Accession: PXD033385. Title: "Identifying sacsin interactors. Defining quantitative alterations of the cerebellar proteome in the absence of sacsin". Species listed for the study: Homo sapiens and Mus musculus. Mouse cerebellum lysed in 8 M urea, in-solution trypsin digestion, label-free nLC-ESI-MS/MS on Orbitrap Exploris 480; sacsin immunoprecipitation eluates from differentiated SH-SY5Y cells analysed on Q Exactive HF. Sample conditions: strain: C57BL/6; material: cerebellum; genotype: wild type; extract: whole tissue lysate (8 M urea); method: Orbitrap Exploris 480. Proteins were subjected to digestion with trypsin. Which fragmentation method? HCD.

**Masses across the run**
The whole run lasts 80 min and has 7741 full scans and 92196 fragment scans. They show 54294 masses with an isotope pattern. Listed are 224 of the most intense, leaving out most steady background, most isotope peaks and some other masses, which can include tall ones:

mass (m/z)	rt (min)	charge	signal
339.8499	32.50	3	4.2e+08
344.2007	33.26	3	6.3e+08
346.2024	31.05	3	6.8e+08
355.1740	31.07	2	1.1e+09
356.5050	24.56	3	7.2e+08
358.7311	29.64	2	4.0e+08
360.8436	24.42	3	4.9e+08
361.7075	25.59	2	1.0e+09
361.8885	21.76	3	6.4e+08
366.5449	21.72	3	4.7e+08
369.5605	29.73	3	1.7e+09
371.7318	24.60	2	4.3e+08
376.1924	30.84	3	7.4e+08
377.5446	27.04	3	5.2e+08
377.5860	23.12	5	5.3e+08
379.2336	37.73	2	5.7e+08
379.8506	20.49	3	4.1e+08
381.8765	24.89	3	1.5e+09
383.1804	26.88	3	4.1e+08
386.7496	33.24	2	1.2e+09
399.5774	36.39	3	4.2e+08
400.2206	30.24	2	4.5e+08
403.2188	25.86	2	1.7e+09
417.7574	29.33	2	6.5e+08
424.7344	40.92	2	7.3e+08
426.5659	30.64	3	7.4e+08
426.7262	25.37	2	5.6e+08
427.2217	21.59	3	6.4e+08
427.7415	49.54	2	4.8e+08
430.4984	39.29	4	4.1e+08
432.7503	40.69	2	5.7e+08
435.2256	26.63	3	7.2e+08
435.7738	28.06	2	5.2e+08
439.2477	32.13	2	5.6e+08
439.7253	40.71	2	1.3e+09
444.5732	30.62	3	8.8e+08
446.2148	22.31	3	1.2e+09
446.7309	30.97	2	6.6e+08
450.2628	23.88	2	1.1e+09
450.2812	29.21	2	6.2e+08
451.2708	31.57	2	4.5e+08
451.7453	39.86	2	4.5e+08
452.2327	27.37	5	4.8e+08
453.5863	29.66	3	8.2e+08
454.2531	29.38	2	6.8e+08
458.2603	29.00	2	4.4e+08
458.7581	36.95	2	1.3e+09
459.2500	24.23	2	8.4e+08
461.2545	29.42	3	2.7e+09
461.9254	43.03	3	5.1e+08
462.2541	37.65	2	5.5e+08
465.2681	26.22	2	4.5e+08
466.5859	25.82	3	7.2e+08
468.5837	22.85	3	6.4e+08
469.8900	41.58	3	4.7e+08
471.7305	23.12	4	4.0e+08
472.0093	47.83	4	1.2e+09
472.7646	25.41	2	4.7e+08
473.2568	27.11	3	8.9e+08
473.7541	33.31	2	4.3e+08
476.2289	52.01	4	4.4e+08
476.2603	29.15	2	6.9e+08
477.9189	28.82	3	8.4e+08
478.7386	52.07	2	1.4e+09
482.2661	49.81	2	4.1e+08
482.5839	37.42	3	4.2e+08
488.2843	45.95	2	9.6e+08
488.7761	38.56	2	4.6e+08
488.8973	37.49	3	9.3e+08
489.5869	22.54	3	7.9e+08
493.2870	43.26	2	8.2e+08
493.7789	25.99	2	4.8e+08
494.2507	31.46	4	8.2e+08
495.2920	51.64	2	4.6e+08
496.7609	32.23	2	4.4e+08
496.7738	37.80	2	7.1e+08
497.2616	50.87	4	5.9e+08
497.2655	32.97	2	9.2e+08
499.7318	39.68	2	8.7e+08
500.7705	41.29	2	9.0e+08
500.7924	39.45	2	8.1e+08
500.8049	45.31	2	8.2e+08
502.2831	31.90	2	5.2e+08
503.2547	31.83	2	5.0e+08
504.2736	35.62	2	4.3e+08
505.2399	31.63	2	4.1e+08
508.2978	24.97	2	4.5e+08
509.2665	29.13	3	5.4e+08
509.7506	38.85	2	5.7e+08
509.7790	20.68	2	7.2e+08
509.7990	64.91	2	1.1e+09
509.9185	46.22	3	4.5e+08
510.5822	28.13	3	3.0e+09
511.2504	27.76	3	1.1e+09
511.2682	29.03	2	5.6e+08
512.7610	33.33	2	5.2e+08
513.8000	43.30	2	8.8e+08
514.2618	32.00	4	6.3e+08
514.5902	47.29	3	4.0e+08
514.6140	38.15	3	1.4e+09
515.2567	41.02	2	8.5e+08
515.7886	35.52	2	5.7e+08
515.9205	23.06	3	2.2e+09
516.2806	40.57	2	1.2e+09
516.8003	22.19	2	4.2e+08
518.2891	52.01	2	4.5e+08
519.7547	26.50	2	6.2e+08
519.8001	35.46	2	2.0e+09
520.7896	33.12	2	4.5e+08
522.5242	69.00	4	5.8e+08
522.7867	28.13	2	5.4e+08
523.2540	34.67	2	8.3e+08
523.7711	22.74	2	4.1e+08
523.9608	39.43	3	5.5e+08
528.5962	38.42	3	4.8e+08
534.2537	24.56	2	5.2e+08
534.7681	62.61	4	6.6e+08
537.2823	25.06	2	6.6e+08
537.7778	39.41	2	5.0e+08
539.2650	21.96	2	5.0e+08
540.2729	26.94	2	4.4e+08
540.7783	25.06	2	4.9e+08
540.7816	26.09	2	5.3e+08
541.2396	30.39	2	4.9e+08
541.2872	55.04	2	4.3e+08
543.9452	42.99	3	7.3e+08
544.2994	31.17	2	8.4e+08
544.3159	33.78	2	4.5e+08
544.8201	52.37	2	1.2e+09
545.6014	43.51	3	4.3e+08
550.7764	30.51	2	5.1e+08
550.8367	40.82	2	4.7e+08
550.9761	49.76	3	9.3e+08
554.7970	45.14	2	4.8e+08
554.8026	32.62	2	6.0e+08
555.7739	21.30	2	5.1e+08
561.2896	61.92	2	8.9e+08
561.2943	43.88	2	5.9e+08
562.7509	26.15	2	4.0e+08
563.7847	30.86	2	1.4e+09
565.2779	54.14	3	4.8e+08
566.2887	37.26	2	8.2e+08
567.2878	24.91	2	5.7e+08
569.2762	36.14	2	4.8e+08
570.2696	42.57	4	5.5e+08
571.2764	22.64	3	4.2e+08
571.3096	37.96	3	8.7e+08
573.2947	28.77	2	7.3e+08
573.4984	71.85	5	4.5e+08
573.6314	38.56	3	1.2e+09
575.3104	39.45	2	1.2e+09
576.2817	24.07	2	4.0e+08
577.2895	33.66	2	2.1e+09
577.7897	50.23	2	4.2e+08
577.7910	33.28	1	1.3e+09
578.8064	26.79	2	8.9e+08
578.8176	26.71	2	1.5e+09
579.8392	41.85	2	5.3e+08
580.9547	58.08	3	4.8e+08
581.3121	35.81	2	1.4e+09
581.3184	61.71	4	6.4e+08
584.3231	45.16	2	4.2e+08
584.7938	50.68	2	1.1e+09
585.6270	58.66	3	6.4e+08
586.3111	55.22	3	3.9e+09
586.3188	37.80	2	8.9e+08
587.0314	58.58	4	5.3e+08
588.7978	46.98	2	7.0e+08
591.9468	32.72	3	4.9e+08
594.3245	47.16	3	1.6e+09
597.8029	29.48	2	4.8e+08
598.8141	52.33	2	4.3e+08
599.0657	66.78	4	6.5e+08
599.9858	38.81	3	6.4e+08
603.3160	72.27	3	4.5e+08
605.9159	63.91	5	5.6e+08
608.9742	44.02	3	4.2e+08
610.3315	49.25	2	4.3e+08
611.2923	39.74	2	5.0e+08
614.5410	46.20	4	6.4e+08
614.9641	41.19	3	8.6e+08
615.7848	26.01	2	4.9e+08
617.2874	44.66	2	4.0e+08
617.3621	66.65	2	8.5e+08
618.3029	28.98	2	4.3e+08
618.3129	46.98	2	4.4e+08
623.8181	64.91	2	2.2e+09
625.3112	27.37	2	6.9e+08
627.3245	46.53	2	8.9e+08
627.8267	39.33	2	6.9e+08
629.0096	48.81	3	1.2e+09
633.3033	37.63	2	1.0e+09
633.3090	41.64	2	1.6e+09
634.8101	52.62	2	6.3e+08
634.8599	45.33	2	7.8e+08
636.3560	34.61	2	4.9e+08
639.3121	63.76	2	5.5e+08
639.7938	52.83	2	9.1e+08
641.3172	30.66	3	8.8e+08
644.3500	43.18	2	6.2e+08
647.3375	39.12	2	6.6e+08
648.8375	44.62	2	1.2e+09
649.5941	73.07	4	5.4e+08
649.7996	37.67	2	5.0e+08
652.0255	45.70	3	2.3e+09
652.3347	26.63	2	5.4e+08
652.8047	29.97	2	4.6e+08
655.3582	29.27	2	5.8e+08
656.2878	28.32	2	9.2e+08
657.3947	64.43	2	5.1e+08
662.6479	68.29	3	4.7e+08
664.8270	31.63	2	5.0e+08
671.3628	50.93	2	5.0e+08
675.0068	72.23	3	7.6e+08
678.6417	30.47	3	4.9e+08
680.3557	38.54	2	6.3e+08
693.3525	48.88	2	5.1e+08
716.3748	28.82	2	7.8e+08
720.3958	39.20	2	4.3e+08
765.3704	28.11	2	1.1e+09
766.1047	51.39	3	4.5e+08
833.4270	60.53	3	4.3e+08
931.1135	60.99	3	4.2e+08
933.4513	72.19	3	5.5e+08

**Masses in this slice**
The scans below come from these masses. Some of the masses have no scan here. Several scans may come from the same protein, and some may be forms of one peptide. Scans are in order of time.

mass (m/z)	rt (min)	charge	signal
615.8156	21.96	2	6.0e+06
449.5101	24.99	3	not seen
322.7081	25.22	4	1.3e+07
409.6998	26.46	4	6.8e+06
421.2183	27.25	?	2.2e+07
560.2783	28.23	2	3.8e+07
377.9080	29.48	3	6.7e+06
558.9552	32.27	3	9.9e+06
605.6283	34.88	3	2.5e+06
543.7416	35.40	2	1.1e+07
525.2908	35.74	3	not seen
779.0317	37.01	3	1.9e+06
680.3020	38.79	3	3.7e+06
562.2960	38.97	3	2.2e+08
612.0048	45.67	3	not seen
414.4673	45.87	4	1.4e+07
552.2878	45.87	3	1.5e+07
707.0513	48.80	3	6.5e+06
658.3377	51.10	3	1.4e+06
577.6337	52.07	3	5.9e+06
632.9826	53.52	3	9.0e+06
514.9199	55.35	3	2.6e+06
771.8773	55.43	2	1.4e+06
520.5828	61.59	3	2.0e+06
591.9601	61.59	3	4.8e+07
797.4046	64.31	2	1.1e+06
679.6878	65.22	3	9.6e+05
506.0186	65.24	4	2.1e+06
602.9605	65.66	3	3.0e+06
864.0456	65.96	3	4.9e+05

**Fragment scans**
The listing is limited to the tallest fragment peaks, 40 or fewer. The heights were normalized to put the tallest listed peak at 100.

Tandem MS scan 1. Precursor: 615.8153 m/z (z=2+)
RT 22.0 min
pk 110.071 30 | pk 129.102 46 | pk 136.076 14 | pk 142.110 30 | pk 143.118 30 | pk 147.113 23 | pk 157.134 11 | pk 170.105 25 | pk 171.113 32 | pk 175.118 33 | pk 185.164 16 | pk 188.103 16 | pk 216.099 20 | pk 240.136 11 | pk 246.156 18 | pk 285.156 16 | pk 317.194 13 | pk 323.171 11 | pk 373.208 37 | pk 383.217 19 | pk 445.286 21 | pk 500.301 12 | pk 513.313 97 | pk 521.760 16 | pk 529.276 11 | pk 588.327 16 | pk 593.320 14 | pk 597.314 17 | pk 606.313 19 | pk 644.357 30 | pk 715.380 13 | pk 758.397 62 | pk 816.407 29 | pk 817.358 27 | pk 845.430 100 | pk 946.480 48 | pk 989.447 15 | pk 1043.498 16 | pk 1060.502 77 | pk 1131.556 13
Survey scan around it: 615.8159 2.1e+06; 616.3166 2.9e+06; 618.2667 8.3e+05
Peptide: VANTSNMPVAAR
Confidence: 99%
Next best: n/a
Source protein: V-type proton ATPase catalytic subunit A (Atp6v1a, P50516)
Fragment ions: 143.12 [a2], 171.11 [b2], 175.12 [y1], 188.10 [int(NT-CO)], 216.10 [int(NT)], 246.16 [y2], 285.16 [b3], 317.19 [y3], 513.31 [y5], 521.76 [y10-H2O++], 644.36 [y6], 758.40 [y7], 845.43 [y8], 946.48 [y9], 1043.50 [y10-NH3], 1131.56 [y11]

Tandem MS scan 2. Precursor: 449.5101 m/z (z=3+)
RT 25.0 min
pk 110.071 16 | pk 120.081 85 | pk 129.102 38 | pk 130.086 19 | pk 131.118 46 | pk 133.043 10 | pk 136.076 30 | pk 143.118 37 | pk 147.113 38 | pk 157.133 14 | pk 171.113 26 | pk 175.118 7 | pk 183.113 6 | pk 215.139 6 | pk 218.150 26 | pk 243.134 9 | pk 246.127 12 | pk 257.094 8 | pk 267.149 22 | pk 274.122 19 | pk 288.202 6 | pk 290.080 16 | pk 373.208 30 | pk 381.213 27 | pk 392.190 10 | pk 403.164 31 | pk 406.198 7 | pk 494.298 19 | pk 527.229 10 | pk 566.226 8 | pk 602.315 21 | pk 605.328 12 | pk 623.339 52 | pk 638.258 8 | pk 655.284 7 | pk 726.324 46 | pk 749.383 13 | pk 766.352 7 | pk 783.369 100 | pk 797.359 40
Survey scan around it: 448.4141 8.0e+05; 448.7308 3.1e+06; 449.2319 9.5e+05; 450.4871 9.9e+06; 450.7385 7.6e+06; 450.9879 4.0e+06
Peptide: NEGQDAMMYC(+57.02)K
Confidence: 60%
Next best: n/a
Source protein: Neuroplastin (Nptn, P97300), if the peptide is right
Fragment ions: 129.10 [y1-H2O], 130.09 [y1-NH3], 133.04 [imm(C(cam))], 136.08 [imm(Y)], 147.11 [y1]
Likely co-fragmented peptide: LC(+57.02)ELYAK, 2+, precursor 448.73. Ions: 218.15 [y2], 274.12 [b2], 381.21 [y3], 403.16 [b3], 494.30 [y4], 623.34 [y5], 783.37 [y6]

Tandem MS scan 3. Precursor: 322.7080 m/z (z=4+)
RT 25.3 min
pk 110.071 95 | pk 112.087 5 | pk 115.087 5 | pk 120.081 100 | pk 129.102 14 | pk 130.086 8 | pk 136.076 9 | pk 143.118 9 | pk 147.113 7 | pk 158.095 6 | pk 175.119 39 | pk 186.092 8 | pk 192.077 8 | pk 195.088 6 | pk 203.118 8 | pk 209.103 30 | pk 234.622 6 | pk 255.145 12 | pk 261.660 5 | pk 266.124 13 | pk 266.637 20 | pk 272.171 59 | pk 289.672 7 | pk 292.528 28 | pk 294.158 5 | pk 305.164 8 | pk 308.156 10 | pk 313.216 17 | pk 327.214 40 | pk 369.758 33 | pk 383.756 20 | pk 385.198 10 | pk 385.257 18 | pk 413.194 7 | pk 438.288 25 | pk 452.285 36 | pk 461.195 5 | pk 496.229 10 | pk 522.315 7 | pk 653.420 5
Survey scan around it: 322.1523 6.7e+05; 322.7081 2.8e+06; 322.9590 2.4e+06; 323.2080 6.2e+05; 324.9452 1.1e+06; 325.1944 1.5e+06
Peptide: RRLVQIHIPR
Confidence: 99%
Next best: n/a
Source protein: Alpha-1-antitrypsin 1-2 (Serpina1b, P22599)
Fragment ions: 110.07 [imm(H)], 112.09 [imm(R-NH3)], 175.12 [y1], 255.15 [y2-NH3], 261.66 [y4++], 272.17 [y2], 327.21 [b5++], 383.76 [b6++], 385.26 [y3], 452.29 [b7++], 522.32 [y4], 653.42 [b5]

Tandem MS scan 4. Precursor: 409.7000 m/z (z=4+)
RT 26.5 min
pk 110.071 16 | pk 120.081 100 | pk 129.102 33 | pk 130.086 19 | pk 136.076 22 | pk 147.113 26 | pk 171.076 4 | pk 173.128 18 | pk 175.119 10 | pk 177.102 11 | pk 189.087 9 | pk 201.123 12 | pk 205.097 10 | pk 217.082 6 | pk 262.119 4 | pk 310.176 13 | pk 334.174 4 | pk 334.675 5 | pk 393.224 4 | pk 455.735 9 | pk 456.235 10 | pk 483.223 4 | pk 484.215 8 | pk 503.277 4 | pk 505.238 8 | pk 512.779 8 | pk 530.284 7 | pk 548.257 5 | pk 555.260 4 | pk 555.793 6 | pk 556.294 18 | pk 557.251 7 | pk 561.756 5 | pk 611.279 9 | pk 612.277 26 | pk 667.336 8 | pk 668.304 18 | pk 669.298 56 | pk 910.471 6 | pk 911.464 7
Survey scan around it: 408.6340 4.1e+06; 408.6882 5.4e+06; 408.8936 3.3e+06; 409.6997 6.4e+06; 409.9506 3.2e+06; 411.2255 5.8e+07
Peptide: SEEMHRLTENVYK
Confidence: 90%
Next best: n/a
Source protein: BAR/IMD domain-containing adapter protein 2 (Baiap2, Q8BKX1)
Fragment ions: 110.07 [imm(H)], 129.10 [y1-H2O], 130.09 [y1-NH3], 136.08 [imm(Y)], 147.11 [y1], 189.09 [a2], 217.08 [b2], 310.18 [y2], 484.22 [b8-NH3++], 503.28 [y8-NH3++], 548.26 [b9-H2O++], 557.25 [b9++]

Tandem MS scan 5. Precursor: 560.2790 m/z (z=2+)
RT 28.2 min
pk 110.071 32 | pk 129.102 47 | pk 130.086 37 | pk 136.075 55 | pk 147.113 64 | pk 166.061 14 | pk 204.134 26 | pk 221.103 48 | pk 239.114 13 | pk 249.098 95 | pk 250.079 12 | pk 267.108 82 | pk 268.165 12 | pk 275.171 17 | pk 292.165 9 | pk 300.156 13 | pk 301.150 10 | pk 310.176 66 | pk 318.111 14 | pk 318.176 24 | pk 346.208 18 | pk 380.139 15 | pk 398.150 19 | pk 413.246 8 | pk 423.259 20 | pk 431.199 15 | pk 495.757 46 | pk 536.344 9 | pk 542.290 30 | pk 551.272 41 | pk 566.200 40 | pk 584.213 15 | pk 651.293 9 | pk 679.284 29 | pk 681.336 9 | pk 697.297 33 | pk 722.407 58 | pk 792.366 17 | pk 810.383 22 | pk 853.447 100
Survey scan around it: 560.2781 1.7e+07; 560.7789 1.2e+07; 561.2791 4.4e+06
Peptide: EHMGEILYK
Confidence: 99%
Next best: n/a
Source protein: V-type proton ATPase catalytic subunit A (Atp6v1a, P50516)
Fragment ions: 110.07 [imm(H)], 129.10 [y1-H2O], 130.09 [y1-NH3], 136.08 [imm(Y)], 147.11 [y1], 239.11 [a2], 249.10 [b2-H2O], 267.11 [b2], 292.17 [y2-H2O], 300.16 [int(GEI)], 310.18 [y2], 318.11 [int(MGE)], 380.14 [b3-H2O], 398.15 [b3], 423.26 [y3], 495.76 [y8++], 536.34 [y4], 551.27 [parent-H2O++], 566.20 [b5-H2O], 584.21 [b5], 679.28 [b6-H2O], 697.30 [b6], 722.41 [y6], 792.37 [b7-H2O], 810.38 [b7], 853.45 [y7]

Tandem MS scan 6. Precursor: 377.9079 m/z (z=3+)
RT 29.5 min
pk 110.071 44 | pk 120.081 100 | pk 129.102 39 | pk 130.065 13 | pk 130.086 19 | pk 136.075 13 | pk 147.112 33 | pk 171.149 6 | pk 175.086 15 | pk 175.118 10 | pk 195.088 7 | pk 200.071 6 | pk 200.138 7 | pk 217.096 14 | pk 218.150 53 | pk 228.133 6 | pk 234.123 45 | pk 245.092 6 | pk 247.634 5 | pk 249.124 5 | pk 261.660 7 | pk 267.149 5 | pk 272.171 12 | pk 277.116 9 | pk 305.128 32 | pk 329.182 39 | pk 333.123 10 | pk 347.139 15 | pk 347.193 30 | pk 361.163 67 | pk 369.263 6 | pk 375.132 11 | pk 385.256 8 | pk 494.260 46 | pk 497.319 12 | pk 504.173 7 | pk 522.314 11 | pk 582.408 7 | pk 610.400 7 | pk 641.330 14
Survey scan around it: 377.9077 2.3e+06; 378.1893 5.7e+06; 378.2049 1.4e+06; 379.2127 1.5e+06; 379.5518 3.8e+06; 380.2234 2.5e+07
Against scan 3, the neutral mass is about 156.10 Da lighter. Recurring here: scan 3's y1, y2, y3, y4 and y4++. Shifted by that mass: that scan's b5 to 497.32 (b4 here).
Peptide: RLVQIHIPR
Confidence: 90%
Next best: n/a
Source protein: Alpha-1-antitrypsin 1-2 (Serpina1b, P22599)
Fragment ions: 110.07 [imm(H)], 175.12 [y1], 261.66 [y4++], 272.17 [y2], 369.26 [b3], 385.26 [y3], 497.32 [b4], 522.31 [y4], 582.41 [a5], 610.40 [b5]

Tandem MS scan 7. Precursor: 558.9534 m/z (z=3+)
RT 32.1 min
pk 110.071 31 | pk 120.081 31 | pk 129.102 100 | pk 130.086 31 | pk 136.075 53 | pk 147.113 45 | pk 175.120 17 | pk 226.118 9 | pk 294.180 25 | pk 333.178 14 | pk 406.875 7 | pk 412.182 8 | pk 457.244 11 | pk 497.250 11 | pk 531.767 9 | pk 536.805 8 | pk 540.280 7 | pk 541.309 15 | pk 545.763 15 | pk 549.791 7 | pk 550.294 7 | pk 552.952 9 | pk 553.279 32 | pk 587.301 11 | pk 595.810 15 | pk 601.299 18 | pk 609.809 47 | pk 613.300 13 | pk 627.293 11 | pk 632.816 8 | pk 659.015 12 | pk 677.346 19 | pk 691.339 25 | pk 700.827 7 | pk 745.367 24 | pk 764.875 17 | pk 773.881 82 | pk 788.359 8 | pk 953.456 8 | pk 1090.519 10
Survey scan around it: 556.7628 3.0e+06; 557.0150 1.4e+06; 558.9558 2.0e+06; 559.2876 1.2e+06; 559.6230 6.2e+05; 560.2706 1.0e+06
Peptide: KGPQGVRDWGHYFK
Confidence: 90%
Next best: n/a
Source protein: Keratin, type I cytoskeletal 18 (Krt18, P05784) (or a close relative)
Fragment ions: 110.07 [imm(H)], 120.08 [imm(F)], 129.10 [y1-H2O], 130.09 [y1-NH3], 136.08 [imm(Y)], 147.11 [y1], 226.12 [b5-NH3++], 294.18 [y2], 457.24 [y3], 497.25 [y12+++], 545.76 [y8-H2O++], 550.29 [b6-NH3], 552.95 [parent-H2O+++], 553.28 [parent-NH3+++], 601.30 [b11-NH3++], 609.81 [b11++], 632.82 [y10++], 691.34 [b12++], 745.37 [y12++], 764.88 [b13++], 773.88 [y13++], 1090.52 [y8-H2O]

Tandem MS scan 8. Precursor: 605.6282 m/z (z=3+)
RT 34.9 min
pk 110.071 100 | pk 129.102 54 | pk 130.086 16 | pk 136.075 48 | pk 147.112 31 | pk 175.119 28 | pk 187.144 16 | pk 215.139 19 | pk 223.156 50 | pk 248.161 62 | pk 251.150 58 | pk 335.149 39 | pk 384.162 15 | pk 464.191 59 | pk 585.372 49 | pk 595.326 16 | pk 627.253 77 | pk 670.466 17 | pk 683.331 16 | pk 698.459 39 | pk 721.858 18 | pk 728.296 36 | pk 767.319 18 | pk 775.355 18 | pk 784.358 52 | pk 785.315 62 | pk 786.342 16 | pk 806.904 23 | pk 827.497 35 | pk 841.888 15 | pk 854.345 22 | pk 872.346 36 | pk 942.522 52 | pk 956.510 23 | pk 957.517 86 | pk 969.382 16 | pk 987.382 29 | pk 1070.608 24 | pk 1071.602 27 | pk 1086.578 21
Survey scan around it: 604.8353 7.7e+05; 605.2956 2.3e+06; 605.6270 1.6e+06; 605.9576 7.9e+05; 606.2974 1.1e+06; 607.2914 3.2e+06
Peptide: ITRLTLEDSGTYEC(+57.02)R with an M+1 precursor
Confidence: 99%
Next best: n/a
Source protein: Neuroplastin (Nptn, P97300)
Fragment ions: 136.08 [imm(Y)], 175.12 [y1], 187.14 [a2], 215.14 [b2], 335.15 [y2], 384.16 [y6-H2O++], 464.19 [y3], 585.37 [b5], 627.25 [y4], 698.46 [b6], 728.30 [y5], 767.32 [y6-H2O], 785.32 [y6], 827.50 [b7], 841.89 [y14-H2O++], 854.35 [y7-H2O], 872.35 [y7], 942.52 [b8], 969.38 [y8-H2O], 987.38 [y8], 1086.58 [b10]

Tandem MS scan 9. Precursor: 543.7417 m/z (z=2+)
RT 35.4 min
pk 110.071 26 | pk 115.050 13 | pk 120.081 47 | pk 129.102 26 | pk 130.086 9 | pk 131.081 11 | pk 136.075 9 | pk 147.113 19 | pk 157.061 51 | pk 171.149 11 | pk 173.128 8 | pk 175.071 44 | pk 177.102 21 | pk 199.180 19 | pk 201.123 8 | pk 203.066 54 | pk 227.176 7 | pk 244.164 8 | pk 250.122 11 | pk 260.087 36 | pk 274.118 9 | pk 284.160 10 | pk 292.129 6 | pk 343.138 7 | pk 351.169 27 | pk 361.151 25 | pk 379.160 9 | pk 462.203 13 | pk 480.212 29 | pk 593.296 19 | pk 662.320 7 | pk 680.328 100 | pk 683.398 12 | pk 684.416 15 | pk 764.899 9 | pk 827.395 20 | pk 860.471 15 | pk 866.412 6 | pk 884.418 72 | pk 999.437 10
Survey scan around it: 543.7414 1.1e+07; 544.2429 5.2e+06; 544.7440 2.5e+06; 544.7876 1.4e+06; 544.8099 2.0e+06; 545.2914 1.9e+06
Peptide: SDGFSIETCK
Confidence: 99%
Next best: n/a
Source protein: Calpain-2 catalytic subunit (Capn2, O08529)
Fragment ions: 120.08 [imm(F)], 129.10 [y1-H2O], 130.09 [y1-NH3], 147.11 [y1], 173.13 [int(SI-CO)], 175.07 [a2], 201.12 [int(SI)], 203.07 [b2], 250.12 [y2], 260.09 [b3], 274.12 [int(GFS-H2O)], 292.13 [int(GFS)], 351.17 [y3], 462.20 [y4-H2O], 480.21 [y4], 593.30 [y5], 662.32 [y6-H2O], 680.33 [y6], 827.40 [y7], 866.41 [y8-H2O], 884.42 [y8], 999.44 [y9]

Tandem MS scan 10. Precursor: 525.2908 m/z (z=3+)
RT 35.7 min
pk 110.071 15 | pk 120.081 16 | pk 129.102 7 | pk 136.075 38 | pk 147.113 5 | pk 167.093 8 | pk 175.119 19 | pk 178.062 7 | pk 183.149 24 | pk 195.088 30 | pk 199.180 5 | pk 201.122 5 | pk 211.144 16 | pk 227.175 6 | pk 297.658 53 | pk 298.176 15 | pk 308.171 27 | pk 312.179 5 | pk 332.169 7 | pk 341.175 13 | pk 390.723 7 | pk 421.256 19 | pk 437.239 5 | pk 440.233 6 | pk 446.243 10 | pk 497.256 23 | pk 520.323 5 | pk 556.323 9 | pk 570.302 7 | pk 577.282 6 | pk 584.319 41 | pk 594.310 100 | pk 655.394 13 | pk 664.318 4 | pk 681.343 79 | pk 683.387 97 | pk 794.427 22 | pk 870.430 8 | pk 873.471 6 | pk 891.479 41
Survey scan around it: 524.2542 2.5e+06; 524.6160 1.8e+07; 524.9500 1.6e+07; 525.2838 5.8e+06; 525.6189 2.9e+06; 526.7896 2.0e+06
Peptide: GHLLYVPLSPGQHR
Confidence: 99%
Next best: n/a
Source protein: Phosphoribosylformylglycinamidine synthase (Pfas, Q5SUR0)
Fragment ions: 110.07 [imm(H)], 136.08 [imm(Y)], 167.09 [a2], 175.12 [y1], 183.15 [int(PL-CO)], 195.09 [b2], 199.18 [int(LL-CO)], 201.12 [int(LS)], 211.14 [int(PL)], 227.18 [int(LL)], 297.66 [y5++], 298.18 [int(PLS)], 308.17 [b3], 312.18 [y2], 332.17 [y6-H2O++], 341.18 [y6++], 390.72 [b7++], 421.26 [b4], 437.24 [y8-H2O++], 440.23 [y3], 446.24 [y8++], 497.26 [y4], 556.32 [a5], 577.28 [y5-NH3], 584.32 [b5], 594.31 [y5], 655.39 [a6], 664.32 [y6-NH3], 681.34 [y6], 683.39 [b6], 794.43 [y7], 873.47 [y8-H2O], 891.48 [y8]

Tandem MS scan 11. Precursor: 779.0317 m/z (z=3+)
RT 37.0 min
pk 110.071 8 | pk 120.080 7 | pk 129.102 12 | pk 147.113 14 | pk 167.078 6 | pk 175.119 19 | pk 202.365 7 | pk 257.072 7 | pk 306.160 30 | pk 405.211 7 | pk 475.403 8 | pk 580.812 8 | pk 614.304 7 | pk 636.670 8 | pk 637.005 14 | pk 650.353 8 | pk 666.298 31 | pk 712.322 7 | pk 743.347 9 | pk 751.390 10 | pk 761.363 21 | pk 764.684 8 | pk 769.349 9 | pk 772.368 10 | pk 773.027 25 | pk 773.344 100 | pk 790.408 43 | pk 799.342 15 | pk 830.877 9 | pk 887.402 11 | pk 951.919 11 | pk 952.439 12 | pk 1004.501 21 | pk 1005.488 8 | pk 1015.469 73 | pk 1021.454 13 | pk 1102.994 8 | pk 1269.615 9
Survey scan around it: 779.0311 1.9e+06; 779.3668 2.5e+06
Peptide: IYREIDVDRSGTMNSYEMR
Confidence: 90%
Next best: n/a
Source protein: Calpain-2 catalytic subunit (Capn2, O08529)
Fragment ions: 175.12 [y1], 306.16 [y2], 580.81 [b9++], 666.30 [y11++], 773.03 [parent-H2O+++], 773.34 [y13++], 790.41 [b6], 799.34 [y6], 887.40 [y15++], 951.92 [y16++], 1004.50 [b8], 1015.47 [b17++], 1021.45 [y17-NH3++], 1102.99 [y18-NH3++]

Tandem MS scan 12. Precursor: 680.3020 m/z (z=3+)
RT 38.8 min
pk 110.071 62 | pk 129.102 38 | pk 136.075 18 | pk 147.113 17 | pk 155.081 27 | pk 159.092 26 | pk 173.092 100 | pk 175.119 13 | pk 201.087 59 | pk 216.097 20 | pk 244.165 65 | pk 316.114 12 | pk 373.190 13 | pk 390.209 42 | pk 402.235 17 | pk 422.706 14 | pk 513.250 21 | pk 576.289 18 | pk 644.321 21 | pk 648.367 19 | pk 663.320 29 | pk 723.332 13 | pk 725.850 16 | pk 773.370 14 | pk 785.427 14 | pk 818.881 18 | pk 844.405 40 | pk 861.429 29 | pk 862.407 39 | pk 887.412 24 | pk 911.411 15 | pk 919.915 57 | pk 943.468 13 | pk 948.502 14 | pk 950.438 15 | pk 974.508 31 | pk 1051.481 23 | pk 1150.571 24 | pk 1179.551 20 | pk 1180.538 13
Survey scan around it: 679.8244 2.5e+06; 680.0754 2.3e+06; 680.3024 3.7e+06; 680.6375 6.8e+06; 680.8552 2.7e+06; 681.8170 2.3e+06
Peptide: AEDSGEYHCVYHFVSAPK
Confidence: 99%
Next best: n/a
Source protein: Neuroplastin (Nptn, P97300)
Fragment ions: 110.07 [imm(H)], 129.10 [y1-H2O], 136.08 [imm(Y)], 147.11 [y1], 173.09 [a2], 201.09 [b2], 244.17 [y2], 316.11 [b3], 402.24 [y4], 644.32 [y11++], 648.37 [y6], 725.85 [y12++], 785.43 [y7], 818.88 [y14++], 862.41 [y15++], 919.92 [y16++], 948.50 [y8], 1150.57 [y10]

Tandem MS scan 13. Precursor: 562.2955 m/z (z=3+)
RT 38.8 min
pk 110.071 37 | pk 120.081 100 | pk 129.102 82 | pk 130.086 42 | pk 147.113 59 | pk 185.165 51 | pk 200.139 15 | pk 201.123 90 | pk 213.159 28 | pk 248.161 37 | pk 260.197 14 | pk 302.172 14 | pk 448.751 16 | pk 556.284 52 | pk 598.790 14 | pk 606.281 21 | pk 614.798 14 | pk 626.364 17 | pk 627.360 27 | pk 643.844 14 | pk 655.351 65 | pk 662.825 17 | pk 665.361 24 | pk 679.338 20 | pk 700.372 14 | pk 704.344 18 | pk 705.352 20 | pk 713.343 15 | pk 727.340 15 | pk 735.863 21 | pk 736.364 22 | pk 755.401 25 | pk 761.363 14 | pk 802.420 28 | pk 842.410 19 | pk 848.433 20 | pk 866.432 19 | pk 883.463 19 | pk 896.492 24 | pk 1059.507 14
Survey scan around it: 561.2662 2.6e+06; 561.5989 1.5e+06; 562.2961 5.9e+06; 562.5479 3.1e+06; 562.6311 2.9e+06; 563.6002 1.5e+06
Peptide: (+43.01)-LRENVFQEHQTLK
Confidence: 70%
Next best: n/a
Source protein: Src substrate cortactin (Cttn, Q60598), if the peptide is right
Fragment ions: 110.07 [imm(H)], 120.08 [imm(F)], 129.10 [a1], 130.09 [y1-NH3], 147.11 [y1], 260.20 [y2], 556.28 [b4], 598.79 [b9++], 626.36 [y5], 627.36 [a5], 655.35 [b5], 662.83 [b10++], 704.34 [b11-H2O++], 713.34 [b11++], 755.40 [y6], 761.36 [b12-NH3++], 802.42 [b6], 866.43 [y7-NH3], 883.46 [y7], 1059.51 [b8]

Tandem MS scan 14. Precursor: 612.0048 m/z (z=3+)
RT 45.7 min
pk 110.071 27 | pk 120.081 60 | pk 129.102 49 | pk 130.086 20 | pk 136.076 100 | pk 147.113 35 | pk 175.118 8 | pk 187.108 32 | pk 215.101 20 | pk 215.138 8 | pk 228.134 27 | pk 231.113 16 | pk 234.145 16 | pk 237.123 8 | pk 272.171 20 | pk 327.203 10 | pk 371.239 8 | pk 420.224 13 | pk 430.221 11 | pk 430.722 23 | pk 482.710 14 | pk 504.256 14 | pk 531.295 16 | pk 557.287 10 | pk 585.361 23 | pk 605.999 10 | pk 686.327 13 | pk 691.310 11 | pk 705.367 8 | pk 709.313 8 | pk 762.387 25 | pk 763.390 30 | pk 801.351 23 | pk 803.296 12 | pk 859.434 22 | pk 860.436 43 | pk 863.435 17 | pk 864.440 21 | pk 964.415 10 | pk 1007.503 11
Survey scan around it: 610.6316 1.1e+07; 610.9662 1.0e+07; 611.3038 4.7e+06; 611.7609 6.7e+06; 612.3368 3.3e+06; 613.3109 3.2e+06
Peptide: ELHDVDLAEVKPLVEK
Confidence: 60%
Next best: n/a
Source protein: Protein NDRG1 (Ndrg1, Q62433), if the peptide is right
Fragment ions: 110.07 [imm(H)], 129.10 [y1-H2O], 130.09 [y1-NH3], 147.11 [y1], 215.14 [a2], 531.30 [y14+++], 585.36 [y5], 606.00 [parent-H2O+++], 691.31 [b6-H2O], 709.31 [b6]
Likely co-fragmented peptide: INVYYNEATGGNYVPR, 3+, precursor 610.63. Ions: 175.12 [y1], 228.13 [b2], 272.17 [y2], 327.20 [b3], 371.24 [y3], 705.37 [y6], 762.39 [y7], 863.44 [y8]

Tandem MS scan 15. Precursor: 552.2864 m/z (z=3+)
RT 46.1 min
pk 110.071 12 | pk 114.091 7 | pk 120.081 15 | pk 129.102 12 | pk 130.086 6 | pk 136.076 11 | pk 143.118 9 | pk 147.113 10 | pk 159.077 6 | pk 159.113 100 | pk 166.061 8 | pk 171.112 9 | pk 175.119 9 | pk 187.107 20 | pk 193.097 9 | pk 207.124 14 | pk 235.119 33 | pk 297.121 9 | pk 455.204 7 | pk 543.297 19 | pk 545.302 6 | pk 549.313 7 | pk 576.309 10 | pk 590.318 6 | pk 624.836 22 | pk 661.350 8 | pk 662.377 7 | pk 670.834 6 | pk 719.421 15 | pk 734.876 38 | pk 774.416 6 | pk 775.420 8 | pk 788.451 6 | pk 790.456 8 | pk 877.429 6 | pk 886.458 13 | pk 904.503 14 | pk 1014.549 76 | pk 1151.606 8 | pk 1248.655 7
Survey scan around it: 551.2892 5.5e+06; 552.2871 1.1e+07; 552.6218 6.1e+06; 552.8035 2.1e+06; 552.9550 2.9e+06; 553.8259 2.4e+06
Peptide: SVGYPHPEWIWRK
Confidence: 99%
Next best: n/a
Source protein: Neuroplastin (Nptn, P97300)
Fragment ions: 110.07 [imm(H)], 129.10 [y1-H2O], 130.09 [y1-NH3], 136.08 [imm(Y)], 147.11 [y1], 159.11 [a2], 187.11 [b2], 207.12 [int(PH-CO)], 235.12 [int(PH)], 455.20 [int(GYPH)], 576.31 [y8++], 624.84 [y9++], 734.88 [y11++], 788.45 [y5], 1014.55 [y7], 1151.61 [y8], 1248.66 [y9]

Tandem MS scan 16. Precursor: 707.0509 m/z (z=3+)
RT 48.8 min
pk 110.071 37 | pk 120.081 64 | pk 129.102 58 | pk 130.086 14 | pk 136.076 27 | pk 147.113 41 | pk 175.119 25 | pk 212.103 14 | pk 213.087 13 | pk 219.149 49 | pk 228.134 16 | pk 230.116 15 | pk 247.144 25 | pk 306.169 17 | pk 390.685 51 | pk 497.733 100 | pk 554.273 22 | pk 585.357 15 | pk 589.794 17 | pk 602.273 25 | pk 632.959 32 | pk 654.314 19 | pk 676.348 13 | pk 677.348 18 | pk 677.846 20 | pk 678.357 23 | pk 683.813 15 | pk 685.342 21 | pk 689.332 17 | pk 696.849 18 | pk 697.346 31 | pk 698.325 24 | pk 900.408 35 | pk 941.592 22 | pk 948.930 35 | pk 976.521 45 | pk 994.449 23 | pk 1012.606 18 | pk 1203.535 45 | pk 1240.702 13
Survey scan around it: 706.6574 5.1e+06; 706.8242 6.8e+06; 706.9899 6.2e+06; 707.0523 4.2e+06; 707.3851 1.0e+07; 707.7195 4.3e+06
Peptide: (+42.01)-SRELHDVDLAEVKPLVEK
Confidence: 90%
Next best: n/a
Source protein: Protein NDRG1 (Ndrg1, Q62433)
Fragment ions: 110.07 [imm(H)], 129.10 [y1-H2O], 130.09 [y1-NH3], 147.11 [y1], 390.69 [b6++], 497.73 [b8++], 554.27 [b9++], 585.36 [y5], 589.79 [b10++], 654.31 [b11++], 994.45 [b8], 1012.61 [y9], 1240.70 [y11]

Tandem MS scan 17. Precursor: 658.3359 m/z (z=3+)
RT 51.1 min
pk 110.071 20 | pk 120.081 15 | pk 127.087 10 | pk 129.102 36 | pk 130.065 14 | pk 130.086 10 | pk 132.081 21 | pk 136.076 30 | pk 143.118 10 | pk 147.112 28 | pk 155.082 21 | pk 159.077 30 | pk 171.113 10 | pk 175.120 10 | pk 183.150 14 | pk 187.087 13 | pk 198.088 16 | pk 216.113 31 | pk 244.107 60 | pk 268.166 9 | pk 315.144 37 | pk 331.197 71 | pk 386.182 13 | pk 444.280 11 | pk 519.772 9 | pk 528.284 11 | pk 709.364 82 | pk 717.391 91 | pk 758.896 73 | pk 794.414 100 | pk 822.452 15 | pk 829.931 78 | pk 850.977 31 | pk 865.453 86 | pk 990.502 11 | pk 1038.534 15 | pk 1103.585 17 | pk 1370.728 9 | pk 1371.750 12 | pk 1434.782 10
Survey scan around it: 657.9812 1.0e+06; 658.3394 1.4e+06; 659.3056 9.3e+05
Peptide: GWAAAVTFNPQAREELGR
Confidence: 90%
Next best: n/a
Source protein: Phosphoribosylformylglycinamidine synthase (Pfas, Q5SUR0)
Fragment ions: 120.08 [imm(F)], 143.12 [int(AV-CO)], 171.11 [int(AV)], 175.12 [y1], 216.11 [a2], 244.11 [b2], 315.14 [b3], 386.18 [b4], 519.77 [y9-NH3++], 528.28 [y9++], 709.36 [y12++], 758.90 [y13++], 794.41 [y14++], 829.93 [y15++], 865.45 [y16++], 1038.53 [y9-NH3]

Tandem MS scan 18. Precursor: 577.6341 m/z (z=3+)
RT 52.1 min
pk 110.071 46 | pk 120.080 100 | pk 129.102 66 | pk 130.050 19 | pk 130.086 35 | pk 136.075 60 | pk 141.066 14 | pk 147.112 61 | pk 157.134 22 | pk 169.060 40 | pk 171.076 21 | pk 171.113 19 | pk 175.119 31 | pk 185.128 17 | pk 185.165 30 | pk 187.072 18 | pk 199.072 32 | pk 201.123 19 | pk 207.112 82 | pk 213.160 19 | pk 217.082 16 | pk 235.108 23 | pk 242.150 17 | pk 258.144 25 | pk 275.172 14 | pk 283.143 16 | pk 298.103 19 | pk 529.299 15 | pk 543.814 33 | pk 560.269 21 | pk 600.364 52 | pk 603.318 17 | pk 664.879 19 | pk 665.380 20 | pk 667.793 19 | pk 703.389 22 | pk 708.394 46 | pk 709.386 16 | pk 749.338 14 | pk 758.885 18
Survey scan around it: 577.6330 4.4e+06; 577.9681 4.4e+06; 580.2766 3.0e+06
Peptide: EGESELNRISEVLQK
Confidence: 99%
Next best: n/a
Source protein: Cytoskeleton-associated protein 4 (Ckap4, Q8BMK4)
Fragment ions: 129.10 [y1-H2O], 130.09 [y1-NH3], 147.11 [y1], 169.06 [b2-H2O], 187.07 [b2], 258.14 [y2-NH3], 275.17 [y2], 298.10 [b3-H2O], 543.81 [y9++], 600.36 [y10++], 664.88 [y11++], 665.38 [y11++ isotope], 703.39 [y6], 708.39 [y12++]

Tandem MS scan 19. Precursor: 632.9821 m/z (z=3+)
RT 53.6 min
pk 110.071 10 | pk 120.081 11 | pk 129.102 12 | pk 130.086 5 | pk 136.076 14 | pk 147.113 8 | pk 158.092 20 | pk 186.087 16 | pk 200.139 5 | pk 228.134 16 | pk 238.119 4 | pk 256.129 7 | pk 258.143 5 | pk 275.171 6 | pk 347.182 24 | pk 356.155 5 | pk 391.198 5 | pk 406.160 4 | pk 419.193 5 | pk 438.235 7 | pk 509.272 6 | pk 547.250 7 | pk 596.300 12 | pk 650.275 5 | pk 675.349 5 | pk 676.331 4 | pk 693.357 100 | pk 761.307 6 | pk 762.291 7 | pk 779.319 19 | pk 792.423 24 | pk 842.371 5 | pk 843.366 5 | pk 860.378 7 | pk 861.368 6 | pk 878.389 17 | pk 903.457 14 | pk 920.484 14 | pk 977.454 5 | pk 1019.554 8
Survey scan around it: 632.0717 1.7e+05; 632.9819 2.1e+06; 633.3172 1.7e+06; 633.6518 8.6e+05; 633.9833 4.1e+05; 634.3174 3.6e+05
Peptide: NASTFEEVVQVPSAYQK
Confidence: 99%
Next best: n/a
Source protein: Src substrate cortactin (Cttn, Q60598)
Fragment ions: 120.08 [imm(F)], 129.10 [y1-H2O], 130.09 [y1-NH3], 136.08 [imm(Y)], 147.11 [y1], 158.09 [a2], 186.09 [b2], 200.14 [int(VQ-CO)], 228.13 [int(VQ)], 238.12 [int(PSA-H2O)], 256.13 [int(PSA)], 258.14 [y2-NH3], 275.17 [y2], 347.18 [y6++], 356.16 [b4-H2O], 406.16 [int(FEE)], 419.19 [int(PSAY)], 438.24 [y3], 509.27 [y4], 547.25 [int(PSAYQ)], 596.30 [y5], 650.28 [b6], 675.35 [y6-H2O], 676.33 [y6-NH3], 693.36 [y6], 761.31 [b7-H2O], 762.29 [b7-NH3], 779.32 [b7], 792.42 [y7], 860.38 [b8-H2O], 861.37 [b8-NH3], 878.39 [b8], 903.46 [y8-NH3], 920.48 [y8], 977.45 [b9], 1019.55 [y9]

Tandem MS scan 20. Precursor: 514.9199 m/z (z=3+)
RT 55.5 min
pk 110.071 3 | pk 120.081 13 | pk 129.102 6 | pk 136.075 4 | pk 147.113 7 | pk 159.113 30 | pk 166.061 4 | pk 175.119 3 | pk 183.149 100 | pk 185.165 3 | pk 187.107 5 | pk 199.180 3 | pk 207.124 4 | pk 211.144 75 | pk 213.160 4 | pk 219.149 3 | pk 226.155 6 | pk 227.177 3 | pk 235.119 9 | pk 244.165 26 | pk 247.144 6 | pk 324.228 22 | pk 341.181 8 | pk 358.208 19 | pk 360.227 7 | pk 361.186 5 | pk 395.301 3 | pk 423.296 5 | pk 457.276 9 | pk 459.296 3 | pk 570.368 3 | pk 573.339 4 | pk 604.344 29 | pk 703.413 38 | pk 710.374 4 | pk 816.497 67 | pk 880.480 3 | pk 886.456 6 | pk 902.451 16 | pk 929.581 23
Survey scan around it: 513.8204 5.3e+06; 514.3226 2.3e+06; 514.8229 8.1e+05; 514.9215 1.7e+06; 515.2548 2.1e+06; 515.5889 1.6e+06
Peptide: not identified

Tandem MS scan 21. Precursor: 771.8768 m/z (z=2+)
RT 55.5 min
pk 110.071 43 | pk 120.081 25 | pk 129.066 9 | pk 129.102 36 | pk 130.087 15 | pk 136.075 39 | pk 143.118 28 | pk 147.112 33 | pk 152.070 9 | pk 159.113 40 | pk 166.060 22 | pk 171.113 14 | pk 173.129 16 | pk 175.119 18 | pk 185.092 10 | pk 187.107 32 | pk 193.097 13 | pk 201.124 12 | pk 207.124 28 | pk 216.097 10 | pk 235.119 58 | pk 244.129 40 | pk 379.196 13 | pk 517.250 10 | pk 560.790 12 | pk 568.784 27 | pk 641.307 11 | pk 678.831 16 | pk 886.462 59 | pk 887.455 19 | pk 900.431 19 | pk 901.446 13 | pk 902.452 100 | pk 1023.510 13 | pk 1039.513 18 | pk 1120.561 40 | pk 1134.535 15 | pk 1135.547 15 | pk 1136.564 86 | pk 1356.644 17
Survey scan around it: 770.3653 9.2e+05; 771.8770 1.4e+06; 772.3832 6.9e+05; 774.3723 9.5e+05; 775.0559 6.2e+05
Peptide: SVGYPHPEW(+15.99)IWR
Confidence: 30%
Next best: SVGYPHPEWIW(+15.99)R, 30%; SVGYPHP(+15.99)EWIWR, 10%
These differ only in where the modification sits.
Source protein: Neuroplastin (Nptn, P97300), if the peptide is right
Fragment ions under the best match: 110.07 [imm(H)], 136.08 [imm(Y)], 159.11 [a2], 175.12 [y1], 187.11 [b2], 207.12 [int(PH-CO)], 235.12 [int(PH)], 244.13 [b3], 568.78 [y8++], 641.31 [b6], 678.83 [y10++], 902.45 [y6], 1039.51 [y7], 1136.56 [y8], 1356.64 [y10]

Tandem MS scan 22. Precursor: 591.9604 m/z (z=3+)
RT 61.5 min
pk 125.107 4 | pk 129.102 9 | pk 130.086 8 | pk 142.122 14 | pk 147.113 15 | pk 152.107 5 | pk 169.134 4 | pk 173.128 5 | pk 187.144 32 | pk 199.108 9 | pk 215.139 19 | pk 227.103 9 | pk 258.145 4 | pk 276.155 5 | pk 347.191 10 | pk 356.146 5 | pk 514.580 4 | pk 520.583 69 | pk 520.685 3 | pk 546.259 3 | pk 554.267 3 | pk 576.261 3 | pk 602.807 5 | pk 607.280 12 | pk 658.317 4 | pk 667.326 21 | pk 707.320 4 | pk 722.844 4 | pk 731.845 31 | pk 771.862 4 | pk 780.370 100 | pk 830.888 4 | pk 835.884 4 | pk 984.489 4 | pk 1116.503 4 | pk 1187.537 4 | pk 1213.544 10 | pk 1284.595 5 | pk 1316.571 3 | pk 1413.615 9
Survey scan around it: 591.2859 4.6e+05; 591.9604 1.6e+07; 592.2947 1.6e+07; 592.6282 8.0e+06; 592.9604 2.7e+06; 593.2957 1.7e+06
Peptide: LTPEEIERMVNDAEK
Confidence: 99%
Next best: n/a
Source protein: Endoplasmic reticulum chaperone BiP (Hspa5, P20029)
Fragment ions: 129.10 [y1-H2O], 130.09 [y1-NH3], 147.11 [y1], 187.14 [a2], 199.11 [int(TP)], 215.14 [b2], 227.10 [int(PE)], 258.15 [y2-H2O], 276.16 [y2], 347.19 [y3], 356.15 [int(PEE)], 520.58 [y13+++], 546.26 [y9++], 554.27 [y14+++], 576.26 [y5], 602.81 [y10++], 667.33 [y11++], 722.84 [y12-H2O++], 731.85 [y12++], 771.86 [y13-NH3++], 780.37 [y13++], 830.89 [y14++]

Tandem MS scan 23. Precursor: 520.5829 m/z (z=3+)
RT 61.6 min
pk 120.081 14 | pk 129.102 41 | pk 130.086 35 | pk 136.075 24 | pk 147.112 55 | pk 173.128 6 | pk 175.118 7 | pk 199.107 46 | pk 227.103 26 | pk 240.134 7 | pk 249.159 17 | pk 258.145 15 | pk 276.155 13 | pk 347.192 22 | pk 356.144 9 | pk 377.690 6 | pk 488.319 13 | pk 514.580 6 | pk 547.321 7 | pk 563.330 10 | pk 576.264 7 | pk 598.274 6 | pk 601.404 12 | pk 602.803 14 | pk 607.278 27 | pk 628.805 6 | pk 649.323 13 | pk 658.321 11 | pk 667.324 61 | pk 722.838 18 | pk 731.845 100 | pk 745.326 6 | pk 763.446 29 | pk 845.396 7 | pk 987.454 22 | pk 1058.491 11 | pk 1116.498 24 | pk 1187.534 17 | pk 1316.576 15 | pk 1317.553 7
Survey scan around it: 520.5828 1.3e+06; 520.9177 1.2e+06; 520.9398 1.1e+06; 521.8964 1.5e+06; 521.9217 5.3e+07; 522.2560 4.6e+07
Relative to scan 22, the neutral mass is about 214.13 Da lighter. The two peak together, so the shorter may have broken off the longer in the ion source. Recurring here: scan 22's y1, y2, y3, y5, y10++, y11++ and y12++.
Peptide: PEEIERMVNDAEK
Confidence: 99%
Next best: n/a
Source protein: Endoplasmic reticulum chaperone BiP (Hspa5, P20029)
Fragment ions: 129.10 [y1-H2O], 130.09 [y1-NH3], 147.11 [y1], 199.11 [a2], 227.10 [b2], 258.15 [y2-H2O], 276.16 [y2], 347.19 [y3], 356.14 [b3], 377.69 [b6++], 514.58 [parent-H2O+++], 576.26 [y5], 598.27 [b5], 602.80 [y10++], 607.28 [b10++], 658.32 [y11-H2O++], 667.32 [y11++], 722.84 [y12-H2O++], 731.85 [y12++]

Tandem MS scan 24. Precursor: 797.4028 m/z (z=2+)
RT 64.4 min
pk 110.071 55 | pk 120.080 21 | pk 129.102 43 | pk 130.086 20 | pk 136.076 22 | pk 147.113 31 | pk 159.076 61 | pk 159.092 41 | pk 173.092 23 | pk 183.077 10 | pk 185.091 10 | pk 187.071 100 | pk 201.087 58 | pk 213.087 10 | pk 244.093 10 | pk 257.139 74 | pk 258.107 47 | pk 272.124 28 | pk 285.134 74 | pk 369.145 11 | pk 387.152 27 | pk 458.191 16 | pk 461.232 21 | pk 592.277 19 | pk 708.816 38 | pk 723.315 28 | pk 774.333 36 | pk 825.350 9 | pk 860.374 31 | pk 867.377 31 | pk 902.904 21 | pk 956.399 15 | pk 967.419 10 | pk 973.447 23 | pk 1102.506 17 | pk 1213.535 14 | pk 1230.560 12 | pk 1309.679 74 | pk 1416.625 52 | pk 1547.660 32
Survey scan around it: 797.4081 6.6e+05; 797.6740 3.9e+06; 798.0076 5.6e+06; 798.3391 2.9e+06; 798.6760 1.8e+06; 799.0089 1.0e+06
Peptide: HFPSVNW(+15.99)LISYSK
Confidence: 30%
Next best: HFP(+15.99)SVNWLISYSK, 5%
These differ only in where the modification sits.
Source protein: V-type proton ATPase catalytic subunit A (Atp6v1a, P50516), if the peptide is right
Fragment ions under the best match: 110.07 [imm(H)], 120.08 [imm(F)], 129.10 [y1-H2O], 130.09 [y1-NH3], 136.08 [imm(Y)], 147.11 [y1], 159.09 [imm(W)], 257.14 [a2], 285.13 [b2], 867.38 [b7-NH3], 1309.68 [y11]

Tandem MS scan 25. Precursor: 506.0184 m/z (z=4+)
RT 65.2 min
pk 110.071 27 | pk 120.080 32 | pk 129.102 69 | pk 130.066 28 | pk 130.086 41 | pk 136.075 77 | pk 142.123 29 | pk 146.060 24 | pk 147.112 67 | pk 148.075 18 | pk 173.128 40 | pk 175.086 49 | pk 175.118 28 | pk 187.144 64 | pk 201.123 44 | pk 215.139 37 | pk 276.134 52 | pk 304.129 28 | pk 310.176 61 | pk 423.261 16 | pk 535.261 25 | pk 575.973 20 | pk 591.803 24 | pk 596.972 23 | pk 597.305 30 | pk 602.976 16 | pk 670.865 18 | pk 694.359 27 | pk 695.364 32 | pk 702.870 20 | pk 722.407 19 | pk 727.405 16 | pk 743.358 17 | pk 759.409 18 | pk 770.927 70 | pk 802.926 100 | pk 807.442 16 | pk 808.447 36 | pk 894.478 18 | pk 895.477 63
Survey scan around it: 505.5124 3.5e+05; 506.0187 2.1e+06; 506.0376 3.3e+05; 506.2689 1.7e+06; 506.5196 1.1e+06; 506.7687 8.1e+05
Compared with scan 5, this peptide measures about 901.50 Da heavier. Shared peaks include that scan's y1, y2, y3 and y6.
Peptide: ITW(+15.99)SIIREHM(+15.99)GEILYK
Confidence: 80%
Next best: ITW(+15.99)SIIREH(+15.99)MGEILYK, 10%
These differ only in where the modification sits.
Source protein: V-type proton ATPase catalytic subunit A (Atp6v1a, P50516)
Fragment ions under the best match: 110.07 [imm(H)], 129.10 [y1-H2O], 130.09 [y1-NH3], 136.08 [imm(Y)], 147.11 [y1], 173.13 [int(SI-CO)], 187.14 [a2], 201.12 [int(SI)], 215.14 [b2], 276.13 [int(TW(+15.99)-CO)], 304.13 [int(TW(+15.99))], 310.18 [y2], 423.26 [y3], 602.98 [y14+++], 670.87 [y11-CH4SO++], 694.36 [y11-NH3++], 702.87 [y11++], 722.41 [y6], 743.36 [b12++], 759.41 [y12++], 770.93 [y13-CH4SO++], 802.93 [y13++]

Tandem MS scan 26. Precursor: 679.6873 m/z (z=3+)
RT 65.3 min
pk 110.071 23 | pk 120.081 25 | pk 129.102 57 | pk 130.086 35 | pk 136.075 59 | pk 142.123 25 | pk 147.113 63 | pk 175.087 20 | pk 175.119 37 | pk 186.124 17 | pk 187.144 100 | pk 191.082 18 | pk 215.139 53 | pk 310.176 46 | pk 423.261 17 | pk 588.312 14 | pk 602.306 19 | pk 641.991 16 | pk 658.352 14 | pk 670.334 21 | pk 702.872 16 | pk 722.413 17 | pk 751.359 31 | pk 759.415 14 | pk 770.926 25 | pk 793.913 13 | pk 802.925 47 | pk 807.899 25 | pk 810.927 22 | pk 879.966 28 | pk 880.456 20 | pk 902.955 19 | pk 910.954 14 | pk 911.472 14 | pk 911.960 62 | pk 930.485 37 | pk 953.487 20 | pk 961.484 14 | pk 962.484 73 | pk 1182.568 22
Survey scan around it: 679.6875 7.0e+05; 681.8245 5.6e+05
Compared with scan 5, this peptide measures about 917.50 Da heavier. The peaks in common include that scan's y1, y2, y3 and y6.
Peptide: ITW(+31.99)SIIREHM(+15.99)GEILYK
Confidence: 80%
Next best: ITW(+31.99)SIIREH(+15.99)MGEILYK, 5%
These differ only in where the modification sits.
Source protein: V-type proton ATPase catalytic subunit A (Atp6v1a, P50516)
Fragment ions under the best match: 110.07 [imm(H)], 129.10 [y1-H2O], 130.09 [y1-NH3], 136.08 [imm(Y)], 147.11 [y1], 187.14 [a2], 215.14 [b2], 310.18 [y2], 423.26 [y3], 641.99 [y15+++], 658.35 [parent-CH4SO+++], 702.87 [y11++], 722.41 [y6], 751.36 [b12++], 759.42 [y12++], 770.93 [y13-CH4SO++], 802.93 [y13++], 807.90 [b13++], 879.97 [y14-CH4SO++], 902.96 [y14-H2O++], 911.96 [y14++], 930.49 [y15-CH4SO++], 953.49 [y15-H2O++], 962.48 [y15++]

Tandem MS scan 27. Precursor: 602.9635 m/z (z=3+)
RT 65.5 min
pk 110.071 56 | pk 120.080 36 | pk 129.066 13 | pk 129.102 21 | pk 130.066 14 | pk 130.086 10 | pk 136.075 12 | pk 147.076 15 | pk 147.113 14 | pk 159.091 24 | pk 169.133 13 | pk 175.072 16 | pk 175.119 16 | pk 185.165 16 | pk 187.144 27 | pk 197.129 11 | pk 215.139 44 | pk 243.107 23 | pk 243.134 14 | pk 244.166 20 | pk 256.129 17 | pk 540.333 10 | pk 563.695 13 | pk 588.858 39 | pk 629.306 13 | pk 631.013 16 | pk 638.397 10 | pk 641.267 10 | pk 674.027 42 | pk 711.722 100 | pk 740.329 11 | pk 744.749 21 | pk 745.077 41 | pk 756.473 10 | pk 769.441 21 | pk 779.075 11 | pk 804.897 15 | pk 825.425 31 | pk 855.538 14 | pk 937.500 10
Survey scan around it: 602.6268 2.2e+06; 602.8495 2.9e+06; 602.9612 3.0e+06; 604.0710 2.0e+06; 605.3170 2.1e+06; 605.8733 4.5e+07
Peptide: LETDTHWVPVSWLHS
Confidence: 90%
Next best: n/a
Source protein: MAGUK p55 subfamily member 7 (Mpp7, Q8BVD5)
Fragment ions: 110.07 [imm(H)], 159.09 [imm(W)], 215.14 [a2], 243.11 [y2], 243.13 [b2], 629.31 [y5], 825.43 [y7]

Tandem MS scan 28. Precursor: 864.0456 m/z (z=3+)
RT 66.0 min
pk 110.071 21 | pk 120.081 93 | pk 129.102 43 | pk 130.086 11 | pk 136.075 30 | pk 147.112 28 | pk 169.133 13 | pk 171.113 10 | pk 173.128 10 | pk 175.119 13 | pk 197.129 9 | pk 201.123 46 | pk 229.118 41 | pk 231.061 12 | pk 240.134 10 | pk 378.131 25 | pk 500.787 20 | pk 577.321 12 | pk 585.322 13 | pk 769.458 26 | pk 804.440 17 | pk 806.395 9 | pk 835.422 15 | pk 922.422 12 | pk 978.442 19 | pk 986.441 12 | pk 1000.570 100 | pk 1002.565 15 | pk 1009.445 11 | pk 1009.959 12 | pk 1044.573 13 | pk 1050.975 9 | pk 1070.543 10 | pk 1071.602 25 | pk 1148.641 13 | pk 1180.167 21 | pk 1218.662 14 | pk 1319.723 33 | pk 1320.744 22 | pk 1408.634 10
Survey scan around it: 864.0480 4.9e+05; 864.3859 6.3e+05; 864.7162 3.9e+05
Peptide: DDFLQQNGYTP(+15.99)YDRFC(+57.02)PFYK
Confidence: 20%
Next best: DDFLQQNGYTPYDRFC(+57.02)P(+15.99)FYK, 20%
These differ only in where the modification sits.
Source protein: V-type proton ATPase catalytic subunit A (Atp6v1a, P50516), if the peptide is right
Fragment ions under the best match: 120.08 [imm(F)], 129.10 [y1-H2O], 130.09 [y1-NH3], 136.08 [imm(Y)], 147.11 [y1], 231.06 [b2], 378.13 [b3], 922.42 [y14++], 986.44 [y15++], 1408.63 [y10]

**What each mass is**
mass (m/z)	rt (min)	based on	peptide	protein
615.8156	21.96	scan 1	VANTSNMPVAAR	Atp6v1a
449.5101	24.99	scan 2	NEGQDAMMYC(+57.02)K (uncertain)	Nptn, if the peptide is right
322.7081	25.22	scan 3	RRLVQIHIPR	Serpina1b
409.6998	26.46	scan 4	SEEMHRLTENVYK	Baiap2
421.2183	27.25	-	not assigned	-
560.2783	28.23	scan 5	EHMGEILYK	Atp6v1a
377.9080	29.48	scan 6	RLVQIHIPR	Serpina1b
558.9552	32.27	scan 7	KGPQGVRDWGHYFK	Krt18 (or a close relative)
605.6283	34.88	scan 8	ITRLTLEDSGTYEC(+57.02)R with an M+1 precursor	Nptn
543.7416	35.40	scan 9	SDGFSIETCK	Capn2
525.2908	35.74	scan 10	GHLLYVPLSPGQHR	Pfas
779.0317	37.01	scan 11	IYREIDVDRSGTMNSYEMR	Capn2
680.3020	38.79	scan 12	AEDSGEYHCVYHFVSAPK	Nptn
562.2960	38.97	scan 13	(+43.01)-LRENVFQEHQTLK (uncertain)	Cttn, if the peptide is right
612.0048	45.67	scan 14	ELHDVDLAEVKPLVEK (uncertain)	Ndrg1, if the peptide is right
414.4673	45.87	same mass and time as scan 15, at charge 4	SVGYPHPEWIWRK	Nptn
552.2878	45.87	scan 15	SVGYPHPEWIWRK	Nptn
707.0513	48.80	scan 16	(+42.01)-SRELHDVDLAEVKPLVEK	Ndrg1
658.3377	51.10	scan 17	GWAAAVTFNPQAREELGR	Pfas
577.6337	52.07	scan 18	EGESELNRISEVLQK	Ckap4
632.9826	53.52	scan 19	NASTFEEVVQVPSAYQK	Cttn
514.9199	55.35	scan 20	not assigned	-
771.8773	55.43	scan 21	SVGYPHPEW(+15.99)IWR (only a guess)	Nptn, if the peptide is right
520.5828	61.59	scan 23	PEEIERMVNDAEK	Hspa5
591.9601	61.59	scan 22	LTPEEIERMVNDAEK	Hspa5
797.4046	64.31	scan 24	HFPSVNW(+15.99)LISYSK (only a guess)	Atp6v1a, if the peptide is right
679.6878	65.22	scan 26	ITW(+31.99)SIIREHM(+15.99)GEILYK (site uncertain)	Atp6v1a
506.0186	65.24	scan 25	ITW(+15.99)SIIREHM(+15.99)GEILYK (site uncertain)	Atp6v1a
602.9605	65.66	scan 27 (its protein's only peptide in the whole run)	LETDTHWVPVSWLHS	Mpp7 (rests on one peptide)
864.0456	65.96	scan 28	DDFLQQNGYTP(+15.99)YDRFC(+57.02)PFYK (only a guess)	Atp6v1a, if the peptide is right

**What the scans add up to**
- Scans 1, 5, 25 and 26: 3 peptides of V-type proton ATPase catalytic subunit A (Atp6v1a, P50516). These scans cover residues 312-323 and 565-580 of its 617 residues. Scans 24 and 28 may belong here too.
- Scans 3 and 6: 2 peptides of Alpha-1-antitrypsin 1-2 (Serpina1b, P22599). These scans cover residues 299-308 of its 413 residues.
- Scans 8, 12 and 15: 3 peptides of Neuroplastin (Nptn, P97300). These scans cover residues 103-117, 209-226 and 260-272 of its 397 residues. Scans 2 and 21 may belong here too.
- Scans 9 and 11: 2 peptides of Calpain-2 catalytic subunit (Capn2, O08529). These scans cover residues 569-578 and 610-628 of its 700 residues.
- Scans 10 and 17: 2 peptides of Phosphoribosylformylglycinamidine synthase (Pfas, Q5SUR0). These scans cover residues 848-861 and 1127-1144 of its 1337 residues.
- Scans 22 and 23: 2 peptides of Endoplasmic reticulum chaperone BiP (Hspa5, P20029). These scans cover residues 534-548 of its 655 residues.